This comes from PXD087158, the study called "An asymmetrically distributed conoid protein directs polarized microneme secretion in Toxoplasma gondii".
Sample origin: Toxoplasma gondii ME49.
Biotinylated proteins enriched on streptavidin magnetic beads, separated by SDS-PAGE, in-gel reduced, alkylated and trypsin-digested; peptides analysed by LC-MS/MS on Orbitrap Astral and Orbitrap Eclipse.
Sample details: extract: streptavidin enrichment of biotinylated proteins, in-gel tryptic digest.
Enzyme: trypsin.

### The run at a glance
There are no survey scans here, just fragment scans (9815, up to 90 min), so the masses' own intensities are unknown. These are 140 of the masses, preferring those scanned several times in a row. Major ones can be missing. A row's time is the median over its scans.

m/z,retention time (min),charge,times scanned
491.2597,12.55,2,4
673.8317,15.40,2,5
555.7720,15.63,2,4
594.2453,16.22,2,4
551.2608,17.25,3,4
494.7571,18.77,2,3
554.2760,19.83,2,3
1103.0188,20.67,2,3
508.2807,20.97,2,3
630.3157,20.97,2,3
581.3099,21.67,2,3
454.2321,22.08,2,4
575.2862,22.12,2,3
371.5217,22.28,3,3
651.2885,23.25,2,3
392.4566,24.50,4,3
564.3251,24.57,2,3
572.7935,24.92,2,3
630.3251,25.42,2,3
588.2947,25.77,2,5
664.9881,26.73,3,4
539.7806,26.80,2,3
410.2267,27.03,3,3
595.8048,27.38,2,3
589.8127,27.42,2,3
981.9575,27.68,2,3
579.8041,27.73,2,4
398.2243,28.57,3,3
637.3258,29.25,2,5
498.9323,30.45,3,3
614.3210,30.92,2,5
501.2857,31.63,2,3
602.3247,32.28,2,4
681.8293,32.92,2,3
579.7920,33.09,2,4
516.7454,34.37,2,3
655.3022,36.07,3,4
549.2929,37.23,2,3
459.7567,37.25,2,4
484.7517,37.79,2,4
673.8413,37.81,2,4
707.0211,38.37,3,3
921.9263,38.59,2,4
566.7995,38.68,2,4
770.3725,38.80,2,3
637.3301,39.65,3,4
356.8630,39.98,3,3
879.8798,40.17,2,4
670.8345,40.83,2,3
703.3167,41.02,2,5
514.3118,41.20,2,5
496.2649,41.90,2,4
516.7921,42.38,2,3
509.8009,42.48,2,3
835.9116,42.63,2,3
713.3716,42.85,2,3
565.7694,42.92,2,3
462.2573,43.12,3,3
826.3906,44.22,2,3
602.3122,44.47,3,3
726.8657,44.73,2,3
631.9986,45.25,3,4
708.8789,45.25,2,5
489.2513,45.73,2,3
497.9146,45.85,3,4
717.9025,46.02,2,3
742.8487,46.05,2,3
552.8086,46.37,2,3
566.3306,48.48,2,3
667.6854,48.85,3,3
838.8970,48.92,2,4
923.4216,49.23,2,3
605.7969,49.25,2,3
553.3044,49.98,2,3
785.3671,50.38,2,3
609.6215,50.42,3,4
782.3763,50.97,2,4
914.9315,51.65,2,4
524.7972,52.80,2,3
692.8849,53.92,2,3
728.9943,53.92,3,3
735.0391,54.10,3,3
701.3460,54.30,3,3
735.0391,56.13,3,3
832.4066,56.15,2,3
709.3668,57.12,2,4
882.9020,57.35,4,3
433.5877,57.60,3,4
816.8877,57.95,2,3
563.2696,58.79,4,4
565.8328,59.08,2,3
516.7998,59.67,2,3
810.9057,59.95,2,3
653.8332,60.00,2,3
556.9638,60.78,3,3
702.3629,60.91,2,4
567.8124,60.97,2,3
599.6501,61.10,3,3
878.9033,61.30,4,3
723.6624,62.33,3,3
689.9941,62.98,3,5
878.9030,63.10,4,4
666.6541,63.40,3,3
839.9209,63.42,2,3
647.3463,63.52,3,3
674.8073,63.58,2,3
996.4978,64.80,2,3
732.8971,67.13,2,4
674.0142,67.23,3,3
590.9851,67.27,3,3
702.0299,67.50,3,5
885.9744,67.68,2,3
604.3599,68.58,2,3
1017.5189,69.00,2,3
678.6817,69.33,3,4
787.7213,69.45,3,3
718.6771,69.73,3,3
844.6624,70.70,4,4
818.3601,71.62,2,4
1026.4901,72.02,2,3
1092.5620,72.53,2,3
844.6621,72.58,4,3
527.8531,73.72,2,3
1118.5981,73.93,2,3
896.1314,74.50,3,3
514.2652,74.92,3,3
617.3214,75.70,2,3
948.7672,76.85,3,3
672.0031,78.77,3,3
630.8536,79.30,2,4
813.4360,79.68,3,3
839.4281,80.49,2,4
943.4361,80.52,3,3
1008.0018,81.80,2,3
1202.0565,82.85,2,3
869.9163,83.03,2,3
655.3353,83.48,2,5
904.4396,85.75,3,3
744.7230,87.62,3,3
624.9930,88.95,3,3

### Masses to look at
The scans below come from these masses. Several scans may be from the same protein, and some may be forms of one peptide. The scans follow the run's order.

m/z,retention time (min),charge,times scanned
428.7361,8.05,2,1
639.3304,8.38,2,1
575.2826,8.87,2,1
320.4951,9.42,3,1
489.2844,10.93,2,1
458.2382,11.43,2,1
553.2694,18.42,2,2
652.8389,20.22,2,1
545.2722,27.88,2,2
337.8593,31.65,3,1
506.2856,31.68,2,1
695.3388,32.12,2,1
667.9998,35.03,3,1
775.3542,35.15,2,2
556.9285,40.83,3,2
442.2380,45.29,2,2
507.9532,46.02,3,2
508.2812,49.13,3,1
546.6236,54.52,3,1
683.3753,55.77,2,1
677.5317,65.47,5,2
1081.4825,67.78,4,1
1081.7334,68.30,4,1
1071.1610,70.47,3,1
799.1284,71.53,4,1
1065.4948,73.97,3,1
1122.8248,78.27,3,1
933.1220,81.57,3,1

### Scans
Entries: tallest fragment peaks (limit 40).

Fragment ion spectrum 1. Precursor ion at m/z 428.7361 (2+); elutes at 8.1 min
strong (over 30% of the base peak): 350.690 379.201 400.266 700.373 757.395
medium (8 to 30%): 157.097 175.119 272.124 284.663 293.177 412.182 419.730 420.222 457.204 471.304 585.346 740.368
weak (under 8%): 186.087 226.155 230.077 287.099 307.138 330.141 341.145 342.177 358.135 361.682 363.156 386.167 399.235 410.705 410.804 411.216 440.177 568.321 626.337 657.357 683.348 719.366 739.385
Interpreted peaks: [(175.12, "y1 +R"), (400.27, "y3 +PK"), (471.30, "y4 +A"), (585.35, "y5 +N"), (293.18, "y5++"), (700.37, "y6 +D"), (350.69, "y6++"), (757.40, "y7 +G"), (379.20, "y7++"), (157.10, "b2 +VG"), (272.12, "b3 +D"), (386.17, "b4 +N"), (457.20, "b5 +A"), (568.32, "y5-NH3"), (284.66, "y5-NH3++"), (683.35, "y6-NH3"), (342.18, "y6-NH3++"), (739.39, "y7-H2O"), (740.37, "y7-NH3"), (440.18, "b5-NH3"), (419.73, "p-H2O++"), (420.22, "p-NH3++"), (186.09, "int. NA"), (226.16, "int. PK"), (230.08, "int. DN"), (287.10, "int. GDN"), (358.14, "int. GDNA")]
Interpretation: VGDNAPKR (prob. 0.99)
Source protein: peptidylprolyl isomerase (TGME49_283850, S8F548)

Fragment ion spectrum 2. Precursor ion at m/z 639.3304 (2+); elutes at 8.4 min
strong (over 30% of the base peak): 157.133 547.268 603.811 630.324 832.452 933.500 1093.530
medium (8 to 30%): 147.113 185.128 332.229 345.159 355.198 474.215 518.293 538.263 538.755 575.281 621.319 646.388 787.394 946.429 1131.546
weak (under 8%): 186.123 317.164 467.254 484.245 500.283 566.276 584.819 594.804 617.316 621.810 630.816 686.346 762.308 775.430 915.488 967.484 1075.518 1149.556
Interpreted peaks: [(147.11, "y1 +K"), (332.23, "y3 +GK"), (518.29, "y5 +GE"), (646.39, "y6 +K"), (775.43, "y7 +E"), (832.45, "y8 +G"), (933.50, "y9 +T"), (467.25, "y9++"), (1093.53, "y10 +C(cam)"), (547.27, "y10++"), (603.81, "y11++ +L"), (185.13, "b2 +AL"), (345.16, "b3 +C(cam)"), (946.43, "b9"), (1131.55, "b11 +GK"), (566.28, "b11++"), (500.28, "y5-H2O"), (915.49, "y9-H2O"), (1075.52, "y10-H2O"), (538.26, "y10-H2O++"), (538.76, "y10-NH3++"), (594.80, "y11-H2O++"), (157.13, "a2"), (317.16, "a3"), (630.32, "p-H2O++"), (630.82, "p-NH3++"), (186.12, "int. KG")]
Interpretation: ALC(cam)TGEKGEGKK (prob. 0.99)
Source protein: peptidylprolyl isomerase (TGME49_283850, S8F548)

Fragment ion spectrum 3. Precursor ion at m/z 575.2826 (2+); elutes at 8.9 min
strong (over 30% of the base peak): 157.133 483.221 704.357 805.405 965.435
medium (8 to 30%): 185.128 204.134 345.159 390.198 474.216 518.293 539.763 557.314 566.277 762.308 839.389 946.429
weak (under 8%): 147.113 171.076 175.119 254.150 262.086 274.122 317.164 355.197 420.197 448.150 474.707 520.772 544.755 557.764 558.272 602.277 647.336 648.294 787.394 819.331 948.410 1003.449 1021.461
Compared with scan 2, this peptide measures about 128.10 Da lighter. Recurring here: scan 2's b2, b3, b9 and y1. Moved by the same mass: that scan's b11 to 1003.45 (b10 here), y3 to 204.13 (y2 here), y5 to 390.20 (y4 here), y6 to 518.29 (y5 here), y7 to 647.34 (y6 here).
Interpreted peaks: [(147.11, "y1 +K"), (204.13, "y2 +G"), (390.20, "y4 +GE"), (518.29, "y5 +K"), (647.34, "y6 +E"), (704.36, "y7 +G"), (805.41, "y8 +T"), (965.44, "y9 +C(cam)"), (483.22, "y9++"), (539.76, "y10++ +L"), (185.13, "b2 +AL"), (345.16, "b3 +C(cam)"), (946.43, "b9"), (1003.45, "b10 +G"), (787.39, "y8-H2O"), (948.41, "y9-NH3"), (474.22, "y9-H2O++"), (474.71, "y9-NH3++"), (157.13, "a2"), (317.16, "a3"), (566.28, "p-H2O++"), (262.09, "int. C(cam)T"), (274.12, "int. LC(cam)"), (448.15, "int. C(cam)TGE")]
Interpretation: ALC(cam)TGEKGEGK (prob. 0.99)
Source protein: peptidylprolyl isomerase (TGME49_283850, S8F548)

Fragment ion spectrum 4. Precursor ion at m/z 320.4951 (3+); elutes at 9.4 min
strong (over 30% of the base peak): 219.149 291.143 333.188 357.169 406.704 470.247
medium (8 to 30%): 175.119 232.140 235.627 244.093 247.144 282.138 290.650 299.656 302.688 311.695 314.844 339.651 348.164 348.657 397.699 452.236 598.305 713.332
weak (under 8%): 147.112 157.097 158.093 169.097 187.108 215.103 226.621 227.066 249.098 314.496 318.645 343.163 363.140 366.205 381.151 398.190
Interpreted peaks: [(175.12, "y1 +R"), (232.14, "y2 +G"), (333.19, "y3 +T"), (470.25, "y4 +H"), (235.63, "y4++"), (598.31, "y5 +Q"), (299.66, "y5++"), (713.33, "y6 +D"), (357.17, "y6++"), (406.70, "y7++ +V"), (247.14, "b2 +FV"), (158.09, "y1-NH3"), (452.24, "y4-H2O"), (226.62, "y4-H2O++"), (290.65, "y5-H2O++"), (291.14, "y5-NH3++"), (348.16, "y6-H2O++"), (348.66, "y6-NH3++"), (397.70, "y7-H2O++"), (398.19, "y7-NH3++"), (219.15, "a2"), (187.11, "int. VD-CO"), (215.10, "int. VD"), (244.09, "int. DQ"), (343.16, "int. VDQ"), (381.15, "int. DQH")]
Interpretation: FVDQHTGR (prob. 0.99)
Source protein: peptidylprolyl isomerase (TGME49_283850, S8F548)

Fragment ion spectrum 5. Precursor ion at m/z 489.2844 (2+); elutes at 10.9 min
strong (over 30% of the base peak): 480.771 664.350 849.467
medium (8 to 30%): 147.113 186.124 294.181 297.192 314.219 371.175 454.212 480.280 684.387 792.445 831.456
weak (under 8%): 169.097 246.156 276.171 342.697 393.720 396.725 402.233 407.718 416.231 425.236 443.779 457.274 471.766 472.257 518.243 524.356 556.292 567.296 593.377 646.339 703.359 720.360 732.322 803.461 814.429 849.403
Interpreted peaks: [(147.11, "y1 +K"), (294.18, "y2 +F"), (454.21, "y3 +C(cam)"), (567.30, "y4 +L"), (664.35, "y5 +P"), (792.45, "y6 +K"), (396.73, "y6++"), (849.47, "y7 +G"), (425.24, "y7++"), (186.12, "b2 +KG"), (314.22, "b3 +K"), (524.36, "b5 +PL"), (684.39, "b6 +C(cam)"), (342.70, "b6++"), (831.46, "b7 +F"), (416.23, "b7++"), (276.17, "y2-H2O"), (169.10, "b2-NH3"), (297.19, "b3-NH3"), (814.43, "b7-NH3"), (407.72, "b7-NH3++"), (803.46, "a7"), (480.28, "p-H2O++"), (480.77, "p-NH3++"), (371.18, "int. PLC(cam)"), (518.24, "int. PLC(cam)F")]
Interpretation: KGKPLC(cam)FK (prob. 0.99)
Source protein: peptidylprolyl isomerase (TGME49_283850, S8F548)

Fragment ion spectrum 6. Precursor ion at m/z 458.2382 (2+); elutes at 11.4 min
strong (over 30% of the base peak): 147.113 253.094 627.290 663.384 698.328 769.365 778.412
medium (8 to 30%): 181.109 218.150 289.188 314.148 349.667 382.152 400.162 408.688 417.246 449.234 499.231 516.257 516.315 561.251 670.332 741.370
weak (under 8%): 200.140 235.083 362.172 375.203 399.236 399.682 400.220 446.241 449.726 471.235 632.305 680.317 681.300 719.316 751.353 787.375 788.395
Interpreted peaks: [(147.11, "y1 +K"), (218.15, "y2 +A"), (289.19, "y3 +A"), (417.25, "y4 +Q"), (516.32, "y5 +V"), (663.38, "y6 +F"), (778.41, "y7 +D"), (253.09, "b2 +HD"), (400.16, "b3 +F"), (499.23, "b4 +V"), (627.29, "b5 +Q"), (314.15, "b5++"), (698.33, "b6 +A"), (349.67, "b6++"), (769.37, "b7 +A"), (200.14, "y2-H2O"), (399.24, "y4-H2O"), (400.22, "y4-NH3"), (235.08, "b2-H2O"), (382.15, "b3-H2O"), (680.32, "b6-H2O"), (681.30, "b6-NH3"), (751.35, "b7-H2O"), (471.24, "a4"), (670.33, "a6"), (741.37, "a7"), (449.23, "p-H2O++"), (449.73, "p-NH3++"), (362.17, "int. DFV"), (375.20, "int. FVQ"), (446.24, "int. FVQA")]
Interpretation: HDFVQAAK (prob. 0.99)
Source protein: peptidylprolyl isomerase (TGME49_283850, S8F548)

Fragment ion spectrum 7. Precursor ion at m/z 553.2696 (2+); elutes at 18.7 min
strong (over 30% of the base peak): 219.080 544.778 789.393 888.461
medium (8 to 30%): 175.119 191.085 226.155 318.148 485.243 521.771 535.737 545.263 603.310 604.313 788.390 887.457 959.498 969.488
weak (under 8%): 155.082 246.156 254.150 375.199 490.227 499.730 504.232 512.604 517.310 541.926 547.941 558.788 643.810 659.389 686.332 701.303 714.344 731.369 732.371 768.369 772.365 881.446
Interpreted peaks: [(175.12, "y1 +R"), (246.16, "y2 +A"), (375.20, "y3 +E"), (490.23, "y4 +D"), (603.31, "y5 +L"), (731.37, "y6 +Q"), (788.39, "y7 +G"), (887.46, "y8 +V"), (219.08, "b2 +M(ox)A"), (318.15, "b3 +V"), (714.34, "y6-NH3"), (155.08, "b2-CH4SO"), (254.15, "b3-CH4SO"), (191.09, "a2")]
Interpretation: M(ox)AVGQLDEAR (prob. 0.99)
Source protein: peptidylprolyl isomerase (TGME49_283850, S8F548)

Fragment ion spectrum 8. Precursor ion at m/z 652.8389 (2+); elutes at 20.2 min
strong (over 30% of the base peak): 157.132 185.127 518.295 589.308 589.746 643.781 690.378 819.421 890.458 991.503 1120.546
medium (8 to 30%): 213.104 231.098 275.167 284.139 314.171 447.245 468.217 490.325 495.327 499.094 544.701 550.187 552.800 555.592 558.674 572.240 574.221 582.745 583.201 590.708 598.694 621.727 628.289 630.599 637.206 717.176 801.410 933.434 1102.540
Interpreted peaks: [(518.30, "y6"), (690.38, "y8 +TA"), (819.42, "y9 +E"), (890.46, "y10 +A"), (991.50, "y11 +T"), (1120.55, "y12 +E"), (185.13, "b2 +AI"), (314.17, "b3 +E"), (801.41, "y9-H2O"), (1102.54, "y12-H2O"), (157.13, "a2"), (231.10, "int. ET")]
Interpretation: AIETAETAAATGAK (prob. 0.99)
Source protein: Nucleosome assembly protein (Nap) protein (TGME49_256060, S8GBJ8)

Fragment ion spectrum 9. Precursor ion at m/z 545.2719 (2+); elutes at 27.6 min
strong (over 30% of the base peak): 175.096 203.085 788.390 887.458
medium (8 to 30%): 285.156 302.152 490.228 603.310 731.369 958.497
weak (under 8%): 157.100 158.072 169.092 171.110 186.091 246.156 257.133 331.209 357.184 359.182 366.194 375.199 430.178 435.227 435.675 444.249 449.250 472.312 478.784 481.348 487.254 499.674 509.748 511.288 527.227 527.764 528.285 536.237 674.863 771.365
Compared with scan 7, the neutral mass is about 16.00 Da lighter. The peaks in common include scan 7's y2, y3, y4, y5, y6, y7 and y8. Moved by the same mass: scan 7's b2 to 203.09, b3 to 302.15.
Interpreted peaks: [(246.16, "y2 +AR"), (375.20, "y3 +E"), (490.23, "y4 +D"), (603.31, "y5 +L"), (731.37, "y6 +Q"), (788.39, "y7 +G"), (887.46, "y8 +V"), (958.50, "y9 +A"), (203.09, "b2 +MA"), (302.15, "b3 +V"), (771.37, "y7-NH3"), (435.23, "y8-H2O++"), (285.16, "int. VGQ")]
Interpretation: MAVGQLDEAR (prob. 0.99)
Source protein: peptidylprolyl isomerase (TGME49_283850, S8F548)

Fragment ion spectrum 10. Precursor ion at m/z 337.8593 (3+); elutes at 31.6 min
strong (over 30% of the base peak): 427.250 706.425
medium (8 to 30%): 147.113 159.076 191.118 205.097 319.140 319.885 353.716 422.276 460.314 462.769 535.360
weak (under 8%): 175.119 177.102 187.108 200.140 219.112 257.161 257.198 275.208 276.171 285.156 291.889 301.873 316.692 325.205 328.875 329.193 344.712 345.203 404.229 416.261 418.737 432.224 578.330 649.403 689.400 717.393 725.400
Interpreted peaks: [(147.11, "y1 +K"), (275.21, "y2 +K"), (422.28, "y3 +F"), (535.36, "y4 +I"), (649.40, "y5 +N"), (325.21, "y5++"), (706.43, "y6 +G"), (353.72, "y6++"), (427.25, "y7++ +F"), (462.77, "y8++ +A"), (159.08, "b2 +SA"), (257.20, "y2-H2O"), (316.69, "y5-NH3++"), (689.40, "y6-NH3"), (345.20, "y6-NH3++"), (418.74, "y7-NH3++"), (177.10, "int. FG-CO"), (191.12, "int. AF-CO"), (205.10, "int. FG"), (219.11, "int. AF"), (276.17, "int. FK"), (285.16, "int. GNI"), (319.14, "int. FGN"), (432.22, "int. FGNI")]
Interpretation: SAFGNIFKK (prob. 0.99)
Source protein: peptidylprolyl isomerase (TGME49_283850, S8F548)

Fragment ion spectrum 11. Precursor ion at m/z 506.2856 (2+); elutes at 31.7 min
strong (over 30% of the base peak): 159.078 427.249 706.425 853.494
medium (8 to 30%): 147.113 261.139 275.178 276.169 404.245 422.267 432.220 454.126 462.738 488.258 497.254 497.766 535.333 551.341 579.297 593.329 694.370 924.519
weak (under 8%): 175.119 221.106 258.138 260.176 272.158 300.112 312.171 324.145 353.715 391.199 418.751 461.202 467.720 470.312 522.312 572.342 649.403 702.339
The same neutral mass as scan 10, in a different charge state and at about the same time. Shared peaks include scan 10's b2, y1, y5, y6, y6++ and y7++.
Interpreted peaks: [(147.11, "y1 +K"), (649.40, "y5"), (706.43, "y6 +G"), (353.72, "y6++"), (853.49, "y7 +F"), (427.25, "y7++"), (159.08, "b2 +SA"), (497.77, "p-NH3++"), (276.17, "int. FK")]
Interpretation: SAFGNIFKK (prob. 0.99)
Source protein: peptidylprolyl isomerase (TGME49_283850, S8F548)

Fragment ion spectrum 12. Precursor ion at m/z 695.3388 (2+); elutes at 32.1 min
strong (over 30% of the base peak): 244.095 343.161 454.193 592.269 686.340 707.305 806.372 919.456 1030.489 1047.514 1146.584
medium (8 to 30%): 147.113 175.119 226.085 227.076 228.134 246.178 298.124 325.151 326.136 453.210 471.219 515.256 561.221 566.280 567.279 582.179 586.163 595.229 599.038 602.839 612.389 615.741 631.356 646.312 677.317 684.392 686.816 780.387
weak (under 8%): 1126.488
Interpreted peaks: [(147.11, "y1 +K"), (246.18, "y2 +V"), (707.31, "y6"), (806.37, "y7 +V"), (919.46, "y8 +I"), (1047.51, "y9 +Q"), (1146.58, "y10 +V"), (244.10, "b2 +QD"), (343.16, "b3 +V"), (471.22, "b4 +Q"), (1030.49, "y9-NH3"), (515.26, "y9-H2O++"), (226.09, "b2-H2O"), (325.15, "b3-H2O"), (326.14, "b3-NH3"), (453.21, "b4-H2O"), (454.19, "b4-NH3"), (567.28, "b5-NH3"), (780.39, "b7-H2O"), (1126.49, "b10-H2O"), (228.13, "int. VQ")]
Interpretation: QDVQIVDC(cam)GEVK (prob. 0.99)
Source protein: peptidylprolyl isomerase (TGME49_283850, S8F548)

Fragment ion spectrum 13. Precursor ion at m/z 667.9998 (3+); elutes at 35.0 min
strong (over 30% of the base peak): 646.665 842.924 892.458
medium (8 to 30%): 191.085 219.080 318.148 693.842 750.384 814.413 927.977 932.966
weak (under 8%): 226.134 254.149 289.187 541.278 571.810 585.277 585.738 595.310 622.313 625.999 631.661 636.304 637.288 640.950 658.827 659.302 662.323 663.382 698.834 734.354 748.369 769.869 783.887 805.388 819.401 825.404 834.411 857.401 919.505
Against scan 6, this peptide measures about 1086.52 Da heavier. The peaks in common include that scan's y3 and y6. Moved by the same mass, divided by the ion's charge: that scan's b5++ to 857.40 (b15++ here).
Interpreted peaks: [(289.19, "y3 +AAK"), (663.38, "y6 +FVQ"), (571.81, "y10++"), (693.84, "y12++ +DE"), (750.38, "y13++ +L"), (814.41, "y14++ +Q"), (842.92, "y15++ +G"), (892.46, "y16++ +V"), (595.31, "y16+++"), (927.98, "y17++ +A"), (219.08, "b2 +M(ox)A"), (318.15, "b3 +V"), (857.40, "b15++"), (834.41, "y15-NH3++"), (254.15, "b3-CH4SO"), (191.09, "a2"), (646.67, "p-CH4SO+++"), (662.32, "p-NH3+++")]
Interpretation: M(ox)AVGQLDEARHDFVQAAK (prob. 0.99)
Source protein: peptidylprolyl isomerase (TGME49_283850, S8F548)

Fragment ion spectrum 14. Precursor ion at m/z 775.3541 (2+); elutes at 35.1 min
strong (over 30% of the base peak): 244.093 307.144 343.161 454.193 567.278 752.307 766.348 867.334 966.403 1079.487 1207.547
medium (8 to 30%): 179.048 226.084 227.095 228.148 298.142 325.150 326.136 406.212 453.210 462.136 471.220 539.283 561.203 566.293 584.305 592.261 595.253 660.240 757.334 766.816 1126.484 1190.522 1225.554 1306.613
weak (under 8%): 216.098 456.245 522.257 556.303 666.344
Compared with scan 12, the neutral mass is about 160.03 Da heavier. Shared peaks include scan 12's b2, b3 and b4. Moved by the same mass: that scan's y1 to 307.14 (y2 here), y2 to 406.21 (y3 here), y6 to 867.33 (y7 here), y7 to 966.40 (y8 here), y8 to 1079.49 (y9 here).
Interpreted peaks: [(179.05, "y1 +C(cam)"), (307.14, "y2 +K"), (406.21, "y3 +V"), (752.31, "y6 +C(cam)GE"), (867.33, "y7 +D"), (966.40, "y8 +V"), (1079.49, "y9 +I"), (1207.55, "y10 +Q"), (1306.61, "y11 +V"), (244.09, "b2 +QD"), (343.16, "b3 +V"), (471.22, "b4 +Q"), (584.31, "b5 +I"), (1190.52, "y10-NH3"), (226.08, "b2-H2O"), (325.15, "b3-H2O"), (326.14, "b3-NH3"), (453.21, "b4-H2O"), (454.19, "b4-NH3"), (566.29, "b5-H2O"), (567.28, "b5-NH3"), (666.34, "b6-NH3"), (1126.48, "b10-H2O"), (1225.55, "b11-H2O"), (216.10, "a2"), (766.35, "p-H2O++"), (456.25, "int. DVQI")]
Interpretation: QDVQIVDC(cam)GEVKC(cam) (prob. 0.99)
Source protein: peptidylprolyl isomerase (TGME49_283850, S8F548)

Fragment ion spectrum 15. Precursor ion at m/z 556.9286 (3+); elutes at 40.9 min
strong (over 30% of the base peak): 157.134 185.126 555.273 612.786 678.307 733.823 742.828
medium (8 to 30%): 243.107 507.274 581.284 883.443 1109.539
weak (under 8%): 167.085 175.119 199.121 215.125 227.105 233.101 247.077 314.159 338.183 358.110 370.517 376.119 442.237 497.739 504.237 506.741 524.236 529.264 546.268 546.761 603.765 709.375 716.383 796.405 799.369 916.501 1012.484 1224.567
Interpreted peaks: [(175.12, "y1 +R"), (338.18, "y2 +Y"), (581.28, "y4 +GW"), (709.38, "y5 +K"), (796.41, "y6 +S"), (883.44, "y7 +S"), (1012.48, "y8 +E"), (506.74, "y8++"), (1109.54, "y9 +P"), (555.27, "y9++"), (1224.57, "y10 +D"), (612.79, "y10++"), (678.31, "y11++ +M"), (742.83, "y12++ +E"), (799.37, "y13++ +L"), (185.13, "b2 +AL"), (497.74, "y8-H2O++"), (546.27, "y9-H2O++"), (546.76, "y9-NH3++"), (733.82, "y12-H2O++"), (157.13, "a2"), (247.08, "int. MD"), (358.11, "int. EMD-H2O"), (376.12, "int. EMD"), (529.26, "int. PESSK")]
Interpretation: ALEMDPESSKGWYR (prob. 0.99)
Source protein: peptidylprolyl isomerase (TGME49_283850, S8F548)

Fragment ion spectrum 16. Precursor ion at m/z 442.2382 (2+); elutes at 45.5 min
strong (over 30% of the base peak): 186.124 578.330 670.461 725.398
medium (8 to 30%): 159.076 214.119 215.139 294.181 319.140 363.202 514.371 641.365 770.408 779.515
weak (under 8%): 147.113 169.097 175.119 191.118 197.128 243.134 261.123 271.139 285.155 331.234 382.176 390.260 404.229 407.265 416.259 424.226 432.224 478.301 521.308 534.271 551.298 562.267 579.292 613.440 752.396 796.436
Compared with scan 10, the neutral mass is about 128.09 Da lighter. Recurring here: scan 10's b2 and y1. Moved by the same mass, divided by the ion's charge: that scan's y3 to 294.18 (y2 here), y4 to 407.27 (y3 here), y5 to 521.31 (y4 here), y6 to 578.33 (y5 here), y7++ to 363.20 (y6++ here).
Interpreted peaks: [(147.11, "y1 +K"), (294.18, "y2 +F"), (407.27, "y3 +I"), (521.31, "y4 +N"), (578.33, "y5 +G"), (725.40, "y6 +F"), (363.20, "y6++"), (796.44, "y7 +A"), (159.08, "b2 +SA"), (285.16, "int. GNI"), (319.14, "int. FGN"), (432.22, "int. FGNI")]
Interpretation: SAFGNIFK (prob. 0.99)
Source protein: peptidylprolyl isomerase (TGME49_283850, S8F548)

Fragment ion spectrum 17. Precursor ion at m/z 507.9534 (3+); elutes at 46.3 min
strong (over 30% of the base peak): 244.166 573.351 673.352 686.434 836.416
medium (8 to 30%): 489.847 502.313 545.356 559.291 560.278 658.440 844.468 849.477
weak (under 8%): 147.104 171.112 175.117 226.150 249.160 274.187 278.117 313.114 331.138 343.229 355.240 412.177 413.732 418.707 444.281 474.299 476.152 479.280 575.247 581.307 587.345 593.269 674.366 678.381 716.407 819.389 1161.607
Interpreted peaks: [(244.17, "y2 +PK"), (343.23, "y3 +V"), (444.28, "y4 +T"), (673.35, "y6 +ND"), (836.42, "y7 +Y"), (418.71, "y7++"), (355.24, "b3 +RVV"), (502.31, "b4 +F"), (573.35, "b5 +A"), (686.43, "b6 +L"), (819.39, "y7-NH3"), (674.37, "y12-H2O++"), (1161.61, "b10-H2O"), (581.31, "b10-H2O++"), (545.36, "a5"), (658.44, "a6")]
Interpretation: RVVFALYNDTVPK (prob. 0.99)
Source protein: peptidylprolyl isomerase (TGME49_283850, S8F548)

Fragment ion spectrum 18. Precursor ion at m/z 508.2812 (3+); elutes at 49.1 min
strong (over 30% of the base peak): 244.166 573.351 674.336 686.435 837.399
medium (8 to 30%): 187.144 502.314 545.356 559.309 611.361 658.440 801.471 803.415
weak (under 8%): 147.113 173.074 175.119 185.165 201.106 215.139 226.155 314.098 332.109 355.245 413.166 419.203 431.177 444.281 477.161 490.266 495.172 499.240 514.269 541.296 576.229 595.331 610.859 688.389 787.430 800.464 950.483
Compared with scan 17, this peptide measures about 0.98 Da heavier. The peaks in common include scan 17's b3, b4, b5, b6, y2 and y4. Moved by the same mass, divided by the ion's charge: scan 17's y6 to 674.34, y7 to 837.40, y7++ to 419.20.
Interpreted peaks: [(147.11, "y1 +K"), (244.17, "y2 +P"), (444.28, "y4 +TV"), (559.31, "y5 +D"), (674.34, "y6 +N(deam)"), (837.40, "y7 +Y"), (419.20, "y7++"), (950.48, "y8 +L"), (355.25, "b3 +RVV"), (502.31, "b4 +F"), (573.35, "b5 +A"), (686.44, "b6 +L"), (226.16, "y2-H2O"), (541.30, "y5-H2O"), (545.36, "a5"), (658.44, "a6"), (314.10, "int. N(deam)DT-H2O"), (332.11, "int. N(deam)DT"), (431.18, "int. N(deam)DTV"), (495.17, "int. YN(deam)DT")]
Interpretation: RVVFALYN(deam)DTVPK (prob. 0.99)
Source protein: peptidylprolyl isomerase (TGME49_283850, S8F548)

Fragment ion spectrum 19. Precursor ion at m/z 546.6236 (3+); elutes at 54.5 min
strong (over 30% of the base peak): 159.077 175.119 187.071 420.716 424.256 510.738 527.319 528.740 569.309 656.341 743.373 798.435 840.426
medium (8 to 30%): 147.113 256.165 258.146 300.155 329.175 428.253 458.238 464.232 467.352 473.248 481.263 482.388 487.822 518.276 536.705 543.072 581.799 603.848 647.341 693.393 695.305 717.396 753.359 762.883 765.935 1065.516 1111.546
Interpreted peaks: [(147.11, "y1 +K"), (569.31, "y4 +FFQ"), (656.34, "y5 +S"), (743.37, "y6 +S"), (840.43, "y7 +P"), (420.72, "y7++"), (464.23, "y8++ +S"), (1111.55, "y10 +PS"), (187.07, "b2 +DA"), (300.16, "b3 +L"), (428.25, "b4 +K"), (527.32, "b5 +V"), (798.44, "b8 +PSS"), (258.15, "y2-NH3"), (717.40, "y13-H2O++"), (693.39, "b7-H2O"), (159.08, "a2")]
Interpretation: DALKVPSSPSSFFQK (prob. 0.99)
Source protein: Transmembrane protein (TGME49_213610, S8F907)

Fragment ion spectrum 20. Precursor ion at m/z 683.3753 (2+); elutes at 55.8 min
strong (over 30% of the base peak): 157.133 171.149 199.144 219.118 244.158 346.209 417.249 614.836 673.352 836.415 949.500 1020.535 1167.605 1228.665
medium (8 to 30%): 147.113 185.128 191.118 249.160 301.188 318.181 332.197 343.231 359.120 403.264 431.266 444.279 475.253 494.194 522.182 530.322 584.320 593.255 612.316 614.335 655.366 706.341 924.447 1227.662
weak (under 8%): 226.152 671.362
Compared with scan 17, this peptide measures about 156.10 Da lighter. The peaks in common include that scan's y3, y4, y6 and y7. Shifted by that mass: that scan's b3 to 199.14 (b2 here), b4 to 346.21 (b3 here), b5 to 417.25 (b4 here).
Interpreted peaks: [(147.11, "y1 +K"), (343.23, "y3 +VP"), (444.28, "y4 +T"), (673.35, "y6 +ND"), (836.42, "y7 +Y"), (949.50, "y8 +L"), (475.25, "y8++"), (1020.54, "y9 +A"), (1167.61, "y10 +F"), (199.14, "b2 +VV"), (346.21, "b3 +F"), (417.25, "b4 +A"), (171.15, "a2"), (157.13, "int. AL-CO"), (185.13, "int. AL"), (318.18, "int. VFA"), (332.20, "int. FAL"), (431.27, "int. VFAL")]
Interpretation: VVFALYNDTVPK (prob. 0.99)
Source protein: peptidylprolyl isomerase (TGME49_283850, S8F548)

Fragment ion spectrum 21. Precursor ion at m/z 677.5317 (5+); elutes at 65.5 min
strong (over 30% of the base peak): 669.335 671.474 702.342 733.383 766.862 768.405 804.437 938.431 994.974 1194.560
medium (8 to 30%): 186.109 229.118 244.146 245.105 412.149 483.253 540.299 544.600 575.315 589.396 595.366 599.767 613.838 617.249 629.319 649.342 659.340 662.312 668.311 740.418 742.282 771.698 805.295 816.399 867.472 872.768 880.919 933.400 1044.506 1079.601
Interpreted peaks: [(702.34, "y12++"), (766.86, "y13++ +E"), (816.40, "y14++ +V"), (544.60, "y14+++"), (880.92, "y15++ +E"), (938.43, "y16++ +D"), (994.97, "y17++ +L"), (1044.51, "y18++ +V"), (1194.56, "y21++ +GQD"), (669.34, "b6"), (768.41, "b7 +V"), (867.47, "b8 +V"), (229.12, "int. EV")]
Interpretation: HVVFGEVVEGQDVLDEVEDVETDKSNDRPK (prob. 0.90)
Source protein: peptidylprolyl isomerase (TGME49_283850, S8F548)

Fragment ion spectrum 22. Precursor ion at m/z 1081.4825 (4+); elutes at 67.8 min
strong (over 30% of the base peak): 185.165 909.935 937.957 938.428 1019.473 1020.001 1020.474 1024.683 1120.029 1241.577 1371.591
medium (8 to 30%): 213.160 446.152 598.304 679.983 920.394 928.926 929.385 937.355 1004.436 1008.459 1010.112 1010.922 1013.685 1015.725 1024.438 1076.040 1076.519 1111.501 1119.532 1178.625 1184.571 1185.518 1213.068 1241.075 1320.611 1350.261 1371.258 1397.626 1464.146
Interpreted peaks: [(598.30, "y5"), (909.94, "y15++"), (938.43, "y16++ +G"), (1076.52, "y18++ +IY"), (1120.03, "y19++ +S"), (1184.57, "y20++ +E"), (1213.07, "y21++ +G"), (1241.58, "y22++ +G"), (1320.61, "y24++ +GT"), (213.16, "b2 +VI"), (1397.63, "b13"), (1111.50, "y19-NH3++"), (185.17, "a2")]
Interpretation: VIPGFM(ox)MQGGDFTNGDGTGGESIYGPQFN(deam)DEKFVDQHTGR (prob. 0.60); alternatively VIPGFMM(ox)QGGDFTNGDGTGGESIYGPQ(deam)FNDEKFVDQHTGR (prob. 0.15); alternatively VIPGFM(ox)MQGGDFTNGDGTGGESIYGPQ(deam)FNDEKFVDQHTGR (prob. 0.10)
These differ only in where the modification sits.
Source protein: peptidylprolyl isomerase (TGME49_283850, S8F548)

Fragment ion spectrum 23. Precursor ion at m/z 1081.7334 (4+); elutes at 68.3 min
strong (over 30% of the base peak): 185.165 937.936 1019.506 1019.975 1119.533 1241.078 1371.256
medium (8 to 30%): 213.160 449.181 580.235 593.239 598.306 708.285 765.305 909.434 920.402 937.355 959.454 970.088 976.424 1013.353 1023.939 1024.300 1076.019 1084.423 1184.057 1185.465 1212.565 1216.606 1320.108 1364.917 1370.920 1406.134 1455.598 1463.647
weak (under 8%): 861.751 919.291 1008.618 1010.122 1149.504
Interpreted peaks: [(598.31, "y5"), (1216.61, "y10"), (909.43, "y15++"), (937.94, "y16++ +G"), (1076.02, "y18++ +IY"), (1119.53, "y19++ +S"), (1184.06, "y20++ +E"), (1212.57, "y21++ +G"), (1241.08, "y22++ +G"), (1320.11, "y24++ +GT"), (1406.13, "y26++ +GD"), (1463.65, "y27++ +N(deam)"), (1370.92, "y38+++"), (213.16, "b2 +VI"), (1149.50, "b11"), (185.17, "a2"), (708.29, "int. PGFM(ox)MQ"), (1371.26, "y38+++ M+1")]
Interpretation: VIPGFM(ox)MQGGDFTN(deam)GDGTGGESIYGPQFNDEKFVDQHTGR selected as M+1 (prob. 0.90)
Source protein: peptidylprolyl isomerase (TGME49_283850, S8F548)

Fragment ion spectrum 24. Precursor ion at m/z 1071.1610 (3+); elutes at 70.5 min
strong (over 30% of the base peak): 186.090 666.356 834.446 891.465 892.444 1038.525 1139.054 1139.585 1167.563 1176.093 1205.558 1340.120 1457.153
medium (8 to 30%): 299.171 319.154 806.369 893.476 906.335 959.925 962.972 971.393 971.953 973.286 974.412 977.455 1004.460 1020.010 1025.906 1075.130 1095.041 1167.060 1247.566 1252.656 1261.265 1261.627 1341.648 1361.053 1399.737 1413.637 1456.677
Interpreted peaks: [(666.36, "y6"), (834.45, "y8 +PA"), (891.47, "y9 +G"), (1038.53, "y10 +F"), (1139.59, "y11 +T"), (1252.66, "y12 +I"), (1399.74, "y13 +F"), (1167.06, "y22++"), (186.09, "b2 +GQ"), (299.17, "b3 +L"), (1167.56, "y22++ M+1")]
Interpretation: GQLSM(ox)ANC(cam)GPNTN(deam)SSQFFITFGPAPHLDGK selected as M+1 (prob. 0.40); alternatively GQLSM(ox)ANC(cam)GPN(deam)TNSSQFFITFGPAPHLDGK selected as M+1 (prob. 0.35); alternatively GQLSM(ox)ANC(cam)GPNTNSSQ(deam)FFITFGPAPHLDGK selected as M+1 (prob. 0.10)
Source protein: peptidylprolyl isomerase (TGME49_283850, S8F548)

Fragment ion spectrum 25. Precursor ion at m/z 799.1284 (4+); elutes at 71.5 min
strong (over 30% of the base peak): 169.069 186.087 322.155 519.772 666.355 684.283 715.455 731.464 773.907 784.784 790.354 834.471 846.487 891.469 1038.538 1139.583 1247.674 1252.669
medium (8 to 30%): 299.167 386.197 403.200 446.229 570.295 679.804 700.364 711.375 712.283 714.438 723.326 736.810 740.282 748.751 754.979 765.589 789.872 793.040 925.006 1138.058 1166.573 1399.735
Interpreted peaks: [(666.36, "y6"), (891.47, "y9 +GPA"), (1038.54, "y10 +F"), (519.77, "y10++"), (1139.58, "y11 +T"), (570.30, "y11++"), (1252.67, "y12 +I"), (1399.74, "y13 +F"), (700.36, "y13++"), (773.91, "y14++ +F"), (1138.06, "y21++"), (1166.57, "y22++ +G"), (186.09, "b2 +GQ"), (299.17, "b3 +L"), (403.20, "int. LSMA")]
Interpretation: GQLSMANC(cam)GPNTNSSQFFITFGPAPHLDGK (prob. 0.90)
Source protein: peptidylprolyl isomerase (TGME49_283850, S8F548)

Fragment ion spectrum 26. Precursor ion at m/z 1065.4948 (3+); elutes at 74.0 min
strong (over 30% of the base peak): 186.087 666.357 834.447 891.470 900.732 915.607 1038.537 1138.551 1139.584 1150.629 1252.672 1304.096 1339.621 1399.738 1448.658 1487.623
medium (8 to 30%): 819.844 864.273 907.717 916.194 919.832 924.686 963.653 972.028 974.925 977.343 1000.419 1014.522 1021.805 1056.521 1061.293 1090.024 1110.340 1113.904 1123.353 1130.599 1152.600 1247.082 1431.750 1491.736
Interpreted peaks: [(666.36, "y6"), (834.45, "y8 +PA"), (891.47, "y9 +G"), (1038.54, "y10 +F"), (1139.58, "y11 +T"), (1252.67, "y12 +I"), (1399.74, "y13 +F"), (1090.02, "y20++"), (1138.55, "y21++ +P"), (1247.08, "y23++ +C(cam)G"), (1304.10, "y24++ +N"), (1339.62, "y25++ +A"), (1448.66, "y27++ +SM"), (186.09, "b2 +GQ")]
Interpretation: GQLSMANC(cam)GPN(deam)TNSSQFFITFGPAPHLDGK (prob. 0.40); alternatively GQLSMANC(cam)GPNTN(deam)SSQFFITFGPAPHLDGK (prob. 0.40); alternatively GQLSMANC(cam)GPNTNSSQ(deam)FFITFGPAPHLDGK (prob. 0.05)
These differ only in where the modification sits.
Source protein: peptidylprolyl isomerase (TGME49_283850, S8F548)

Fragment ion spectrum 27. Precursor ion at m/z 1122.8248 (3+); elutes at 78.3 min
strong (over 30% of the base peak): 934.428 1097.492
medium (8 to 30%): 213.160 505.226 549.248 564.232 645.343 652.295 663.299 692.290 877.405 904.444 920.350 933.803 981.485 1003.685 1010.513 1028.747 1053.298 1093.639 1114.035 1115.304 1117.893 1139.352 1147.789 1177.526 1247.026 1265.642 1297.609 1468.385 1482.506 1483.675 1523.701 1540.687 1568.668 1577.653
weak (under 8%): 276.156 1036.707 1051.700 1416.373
Interpreted peaks: [(276.16, "y2 +EK"), (505.23, "y4 +ND"), (652.30, "y5 +F"), (877.41, "y7 +PQ"), (934.43, "y8 +G"), (1097.49, "y9 +Y"), (549.25, "y9++"), (1297.61, "y11 +SI"), (1483.68, "y13 +GE"), (1540.69, "y14 +G"), (1577.65, "y30++"), (213.16, "b2 +VI"), (645.34, "b6"), (904.44, "b8 +MQ"), (564.23, "int. PGFMM"), (692.29, "int. PGFMMQ")]
Interpretation: VIPGFMMQGGDFTN(deam)GDGTGGESIYGPQFNDEK (prob. 0.90)
Source protein: peptidylprolyl isomerase (TGME49_283850, S8F548)

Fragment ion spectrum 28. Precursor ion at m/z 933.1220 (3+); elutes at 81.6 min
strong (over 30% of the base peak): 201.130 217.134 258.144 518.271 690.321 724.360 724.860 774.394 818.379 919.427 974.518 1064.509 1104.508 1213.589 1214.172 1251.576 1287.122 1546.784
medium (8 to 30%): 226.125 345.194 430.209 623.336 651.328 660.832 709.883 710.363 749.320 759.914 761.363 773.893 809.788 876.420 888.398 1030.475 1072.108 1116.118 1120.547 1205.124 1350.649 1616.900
Interpreted peaks: -
Interpretation: none found

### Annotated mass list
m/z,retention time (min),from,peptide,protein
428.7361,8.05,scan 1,VGDNAPKR,peptidylprolyl isomerase (S8F548)
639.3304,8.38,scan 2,ALC(cam)TGEKGEGKK,peptidylprolyl isomerase (S8F548)
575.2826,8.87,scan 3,ALC(cam)TGEKGEGK,peptidylprolyl isomerase (S8F548)
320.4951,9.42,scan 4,FVDQHTGR,peptidylprolyl isomerase (S8F548)
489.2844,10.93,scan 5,KGKPLC(cam)FK,peptidylprolyl isomerase (S8F548)
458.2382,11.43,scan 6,HDFVQAAK,peptidylprolyl isomerase (S8F548)
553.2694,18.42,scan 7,M(ox)AVGQLDEAR,peptidylprolyl isomerase (S8F548)
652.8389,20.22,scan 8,AIETAETAAATGAK,Nucleosome assembly protein (Nap) protein (S8GBJ8)
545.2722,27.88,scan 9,MAVGQLDEAR,peptidylprolyl isomerase (S8F548)
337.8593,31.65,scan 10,SAFGNIFKK,peptidylprolyl isomerase (S8F548)
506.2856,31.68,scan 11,SAFGNIFKK,peptidylprolyl isomerase (S8F548)
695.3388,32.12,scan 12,QDVQIVDC(cam)GEVK,peptidylprolyl isomerase (S8F548)
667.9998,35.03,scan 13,M(ox)AVGQLDEARHDFVQAAK,peptidylprolyl isomerase (S8F548)
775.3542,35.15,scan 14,QDVQIVDC(cam)GEVKC(cam),peptidylprolyl isomerase (S8F548)
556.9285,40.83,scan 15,ALEMDPESSKGWYR,peptidylprolyl isomerase (S8F548)
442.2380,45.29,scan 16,SAFGNIFK,peptidylprolyl isomerase (S8F548)
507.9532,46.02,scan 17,RVVFALYNDTVPK,peptidylprolyl isomerase (S8F548)
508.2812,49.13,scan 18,RVVFALYN(deam)DTVPK,peptidylprolyl isomerase (S8F548)
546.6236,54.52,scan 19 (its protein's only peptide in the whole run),DALKVPSSPSSFFQK,Transmembrane protein (S8F907) (rests on one peptide)
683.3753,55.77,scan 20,VVFALYNDTVPK,peptidylprolyl isomerase (S8F548)
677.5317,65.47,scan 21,HVVFGEVVEGQDVLDEVEDVETDKSNDRPK,peptidylprolyl isomerase (S8F548)
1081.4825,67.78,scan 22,VIPGFM(ox)MQGGDFTNGDGTGGESIYGPQFN(deam)DEKFVDQHTGR (site uncertain),peptidylprolyl isomerase (S8F548)
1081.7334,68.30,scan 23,VIPGFM(ox)MQGGDFTN(deam)GDGTGGESIYGPQFNDEKFVDQHTGR selected as M+1,peptidylprolyl isomerase (S8F548)
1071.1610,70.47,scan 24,GQLSM(ox)ANC(cam)GPNTN(deam)SSQFFITFGPAPHLDGK selected as M+1 (uncertain),peptidylprolyl isomerase (S8F548)
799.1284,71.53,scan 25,GQLSMANC(cam)GPNTNSSQFFITFGPAPHLDGK,peptidylprolyl isomerase (S8F548)
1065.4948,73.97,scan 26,GQLSMANC(cam)GPN(deam)TNSSQFFITFGPAPHLDGK (site uncertain),peptidylprolyl isomerase (S8F548)
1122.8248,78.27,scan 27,VIPGFMMQGGDFTN(deam)GDGTGGESIYGPQFNDEK,peptidylprolyl isomerase (S8F548)
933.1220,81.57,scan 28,no label,-

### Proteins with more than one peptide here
- Scans 1, 2, 3, 4, 5, 6, 7, 9, 10, 11, 12, 13, 14, 15, 16, 17, 18, 20, 21, 22, 23, 24, 25, 26 and 27: 19 peptides of peptidylprolyl isomerase (TGME49_283850, S8F548). These scans cover residues 243-256, 262-279, 307-315, 340-359, 366-384 and 391-503 of its 503 residues.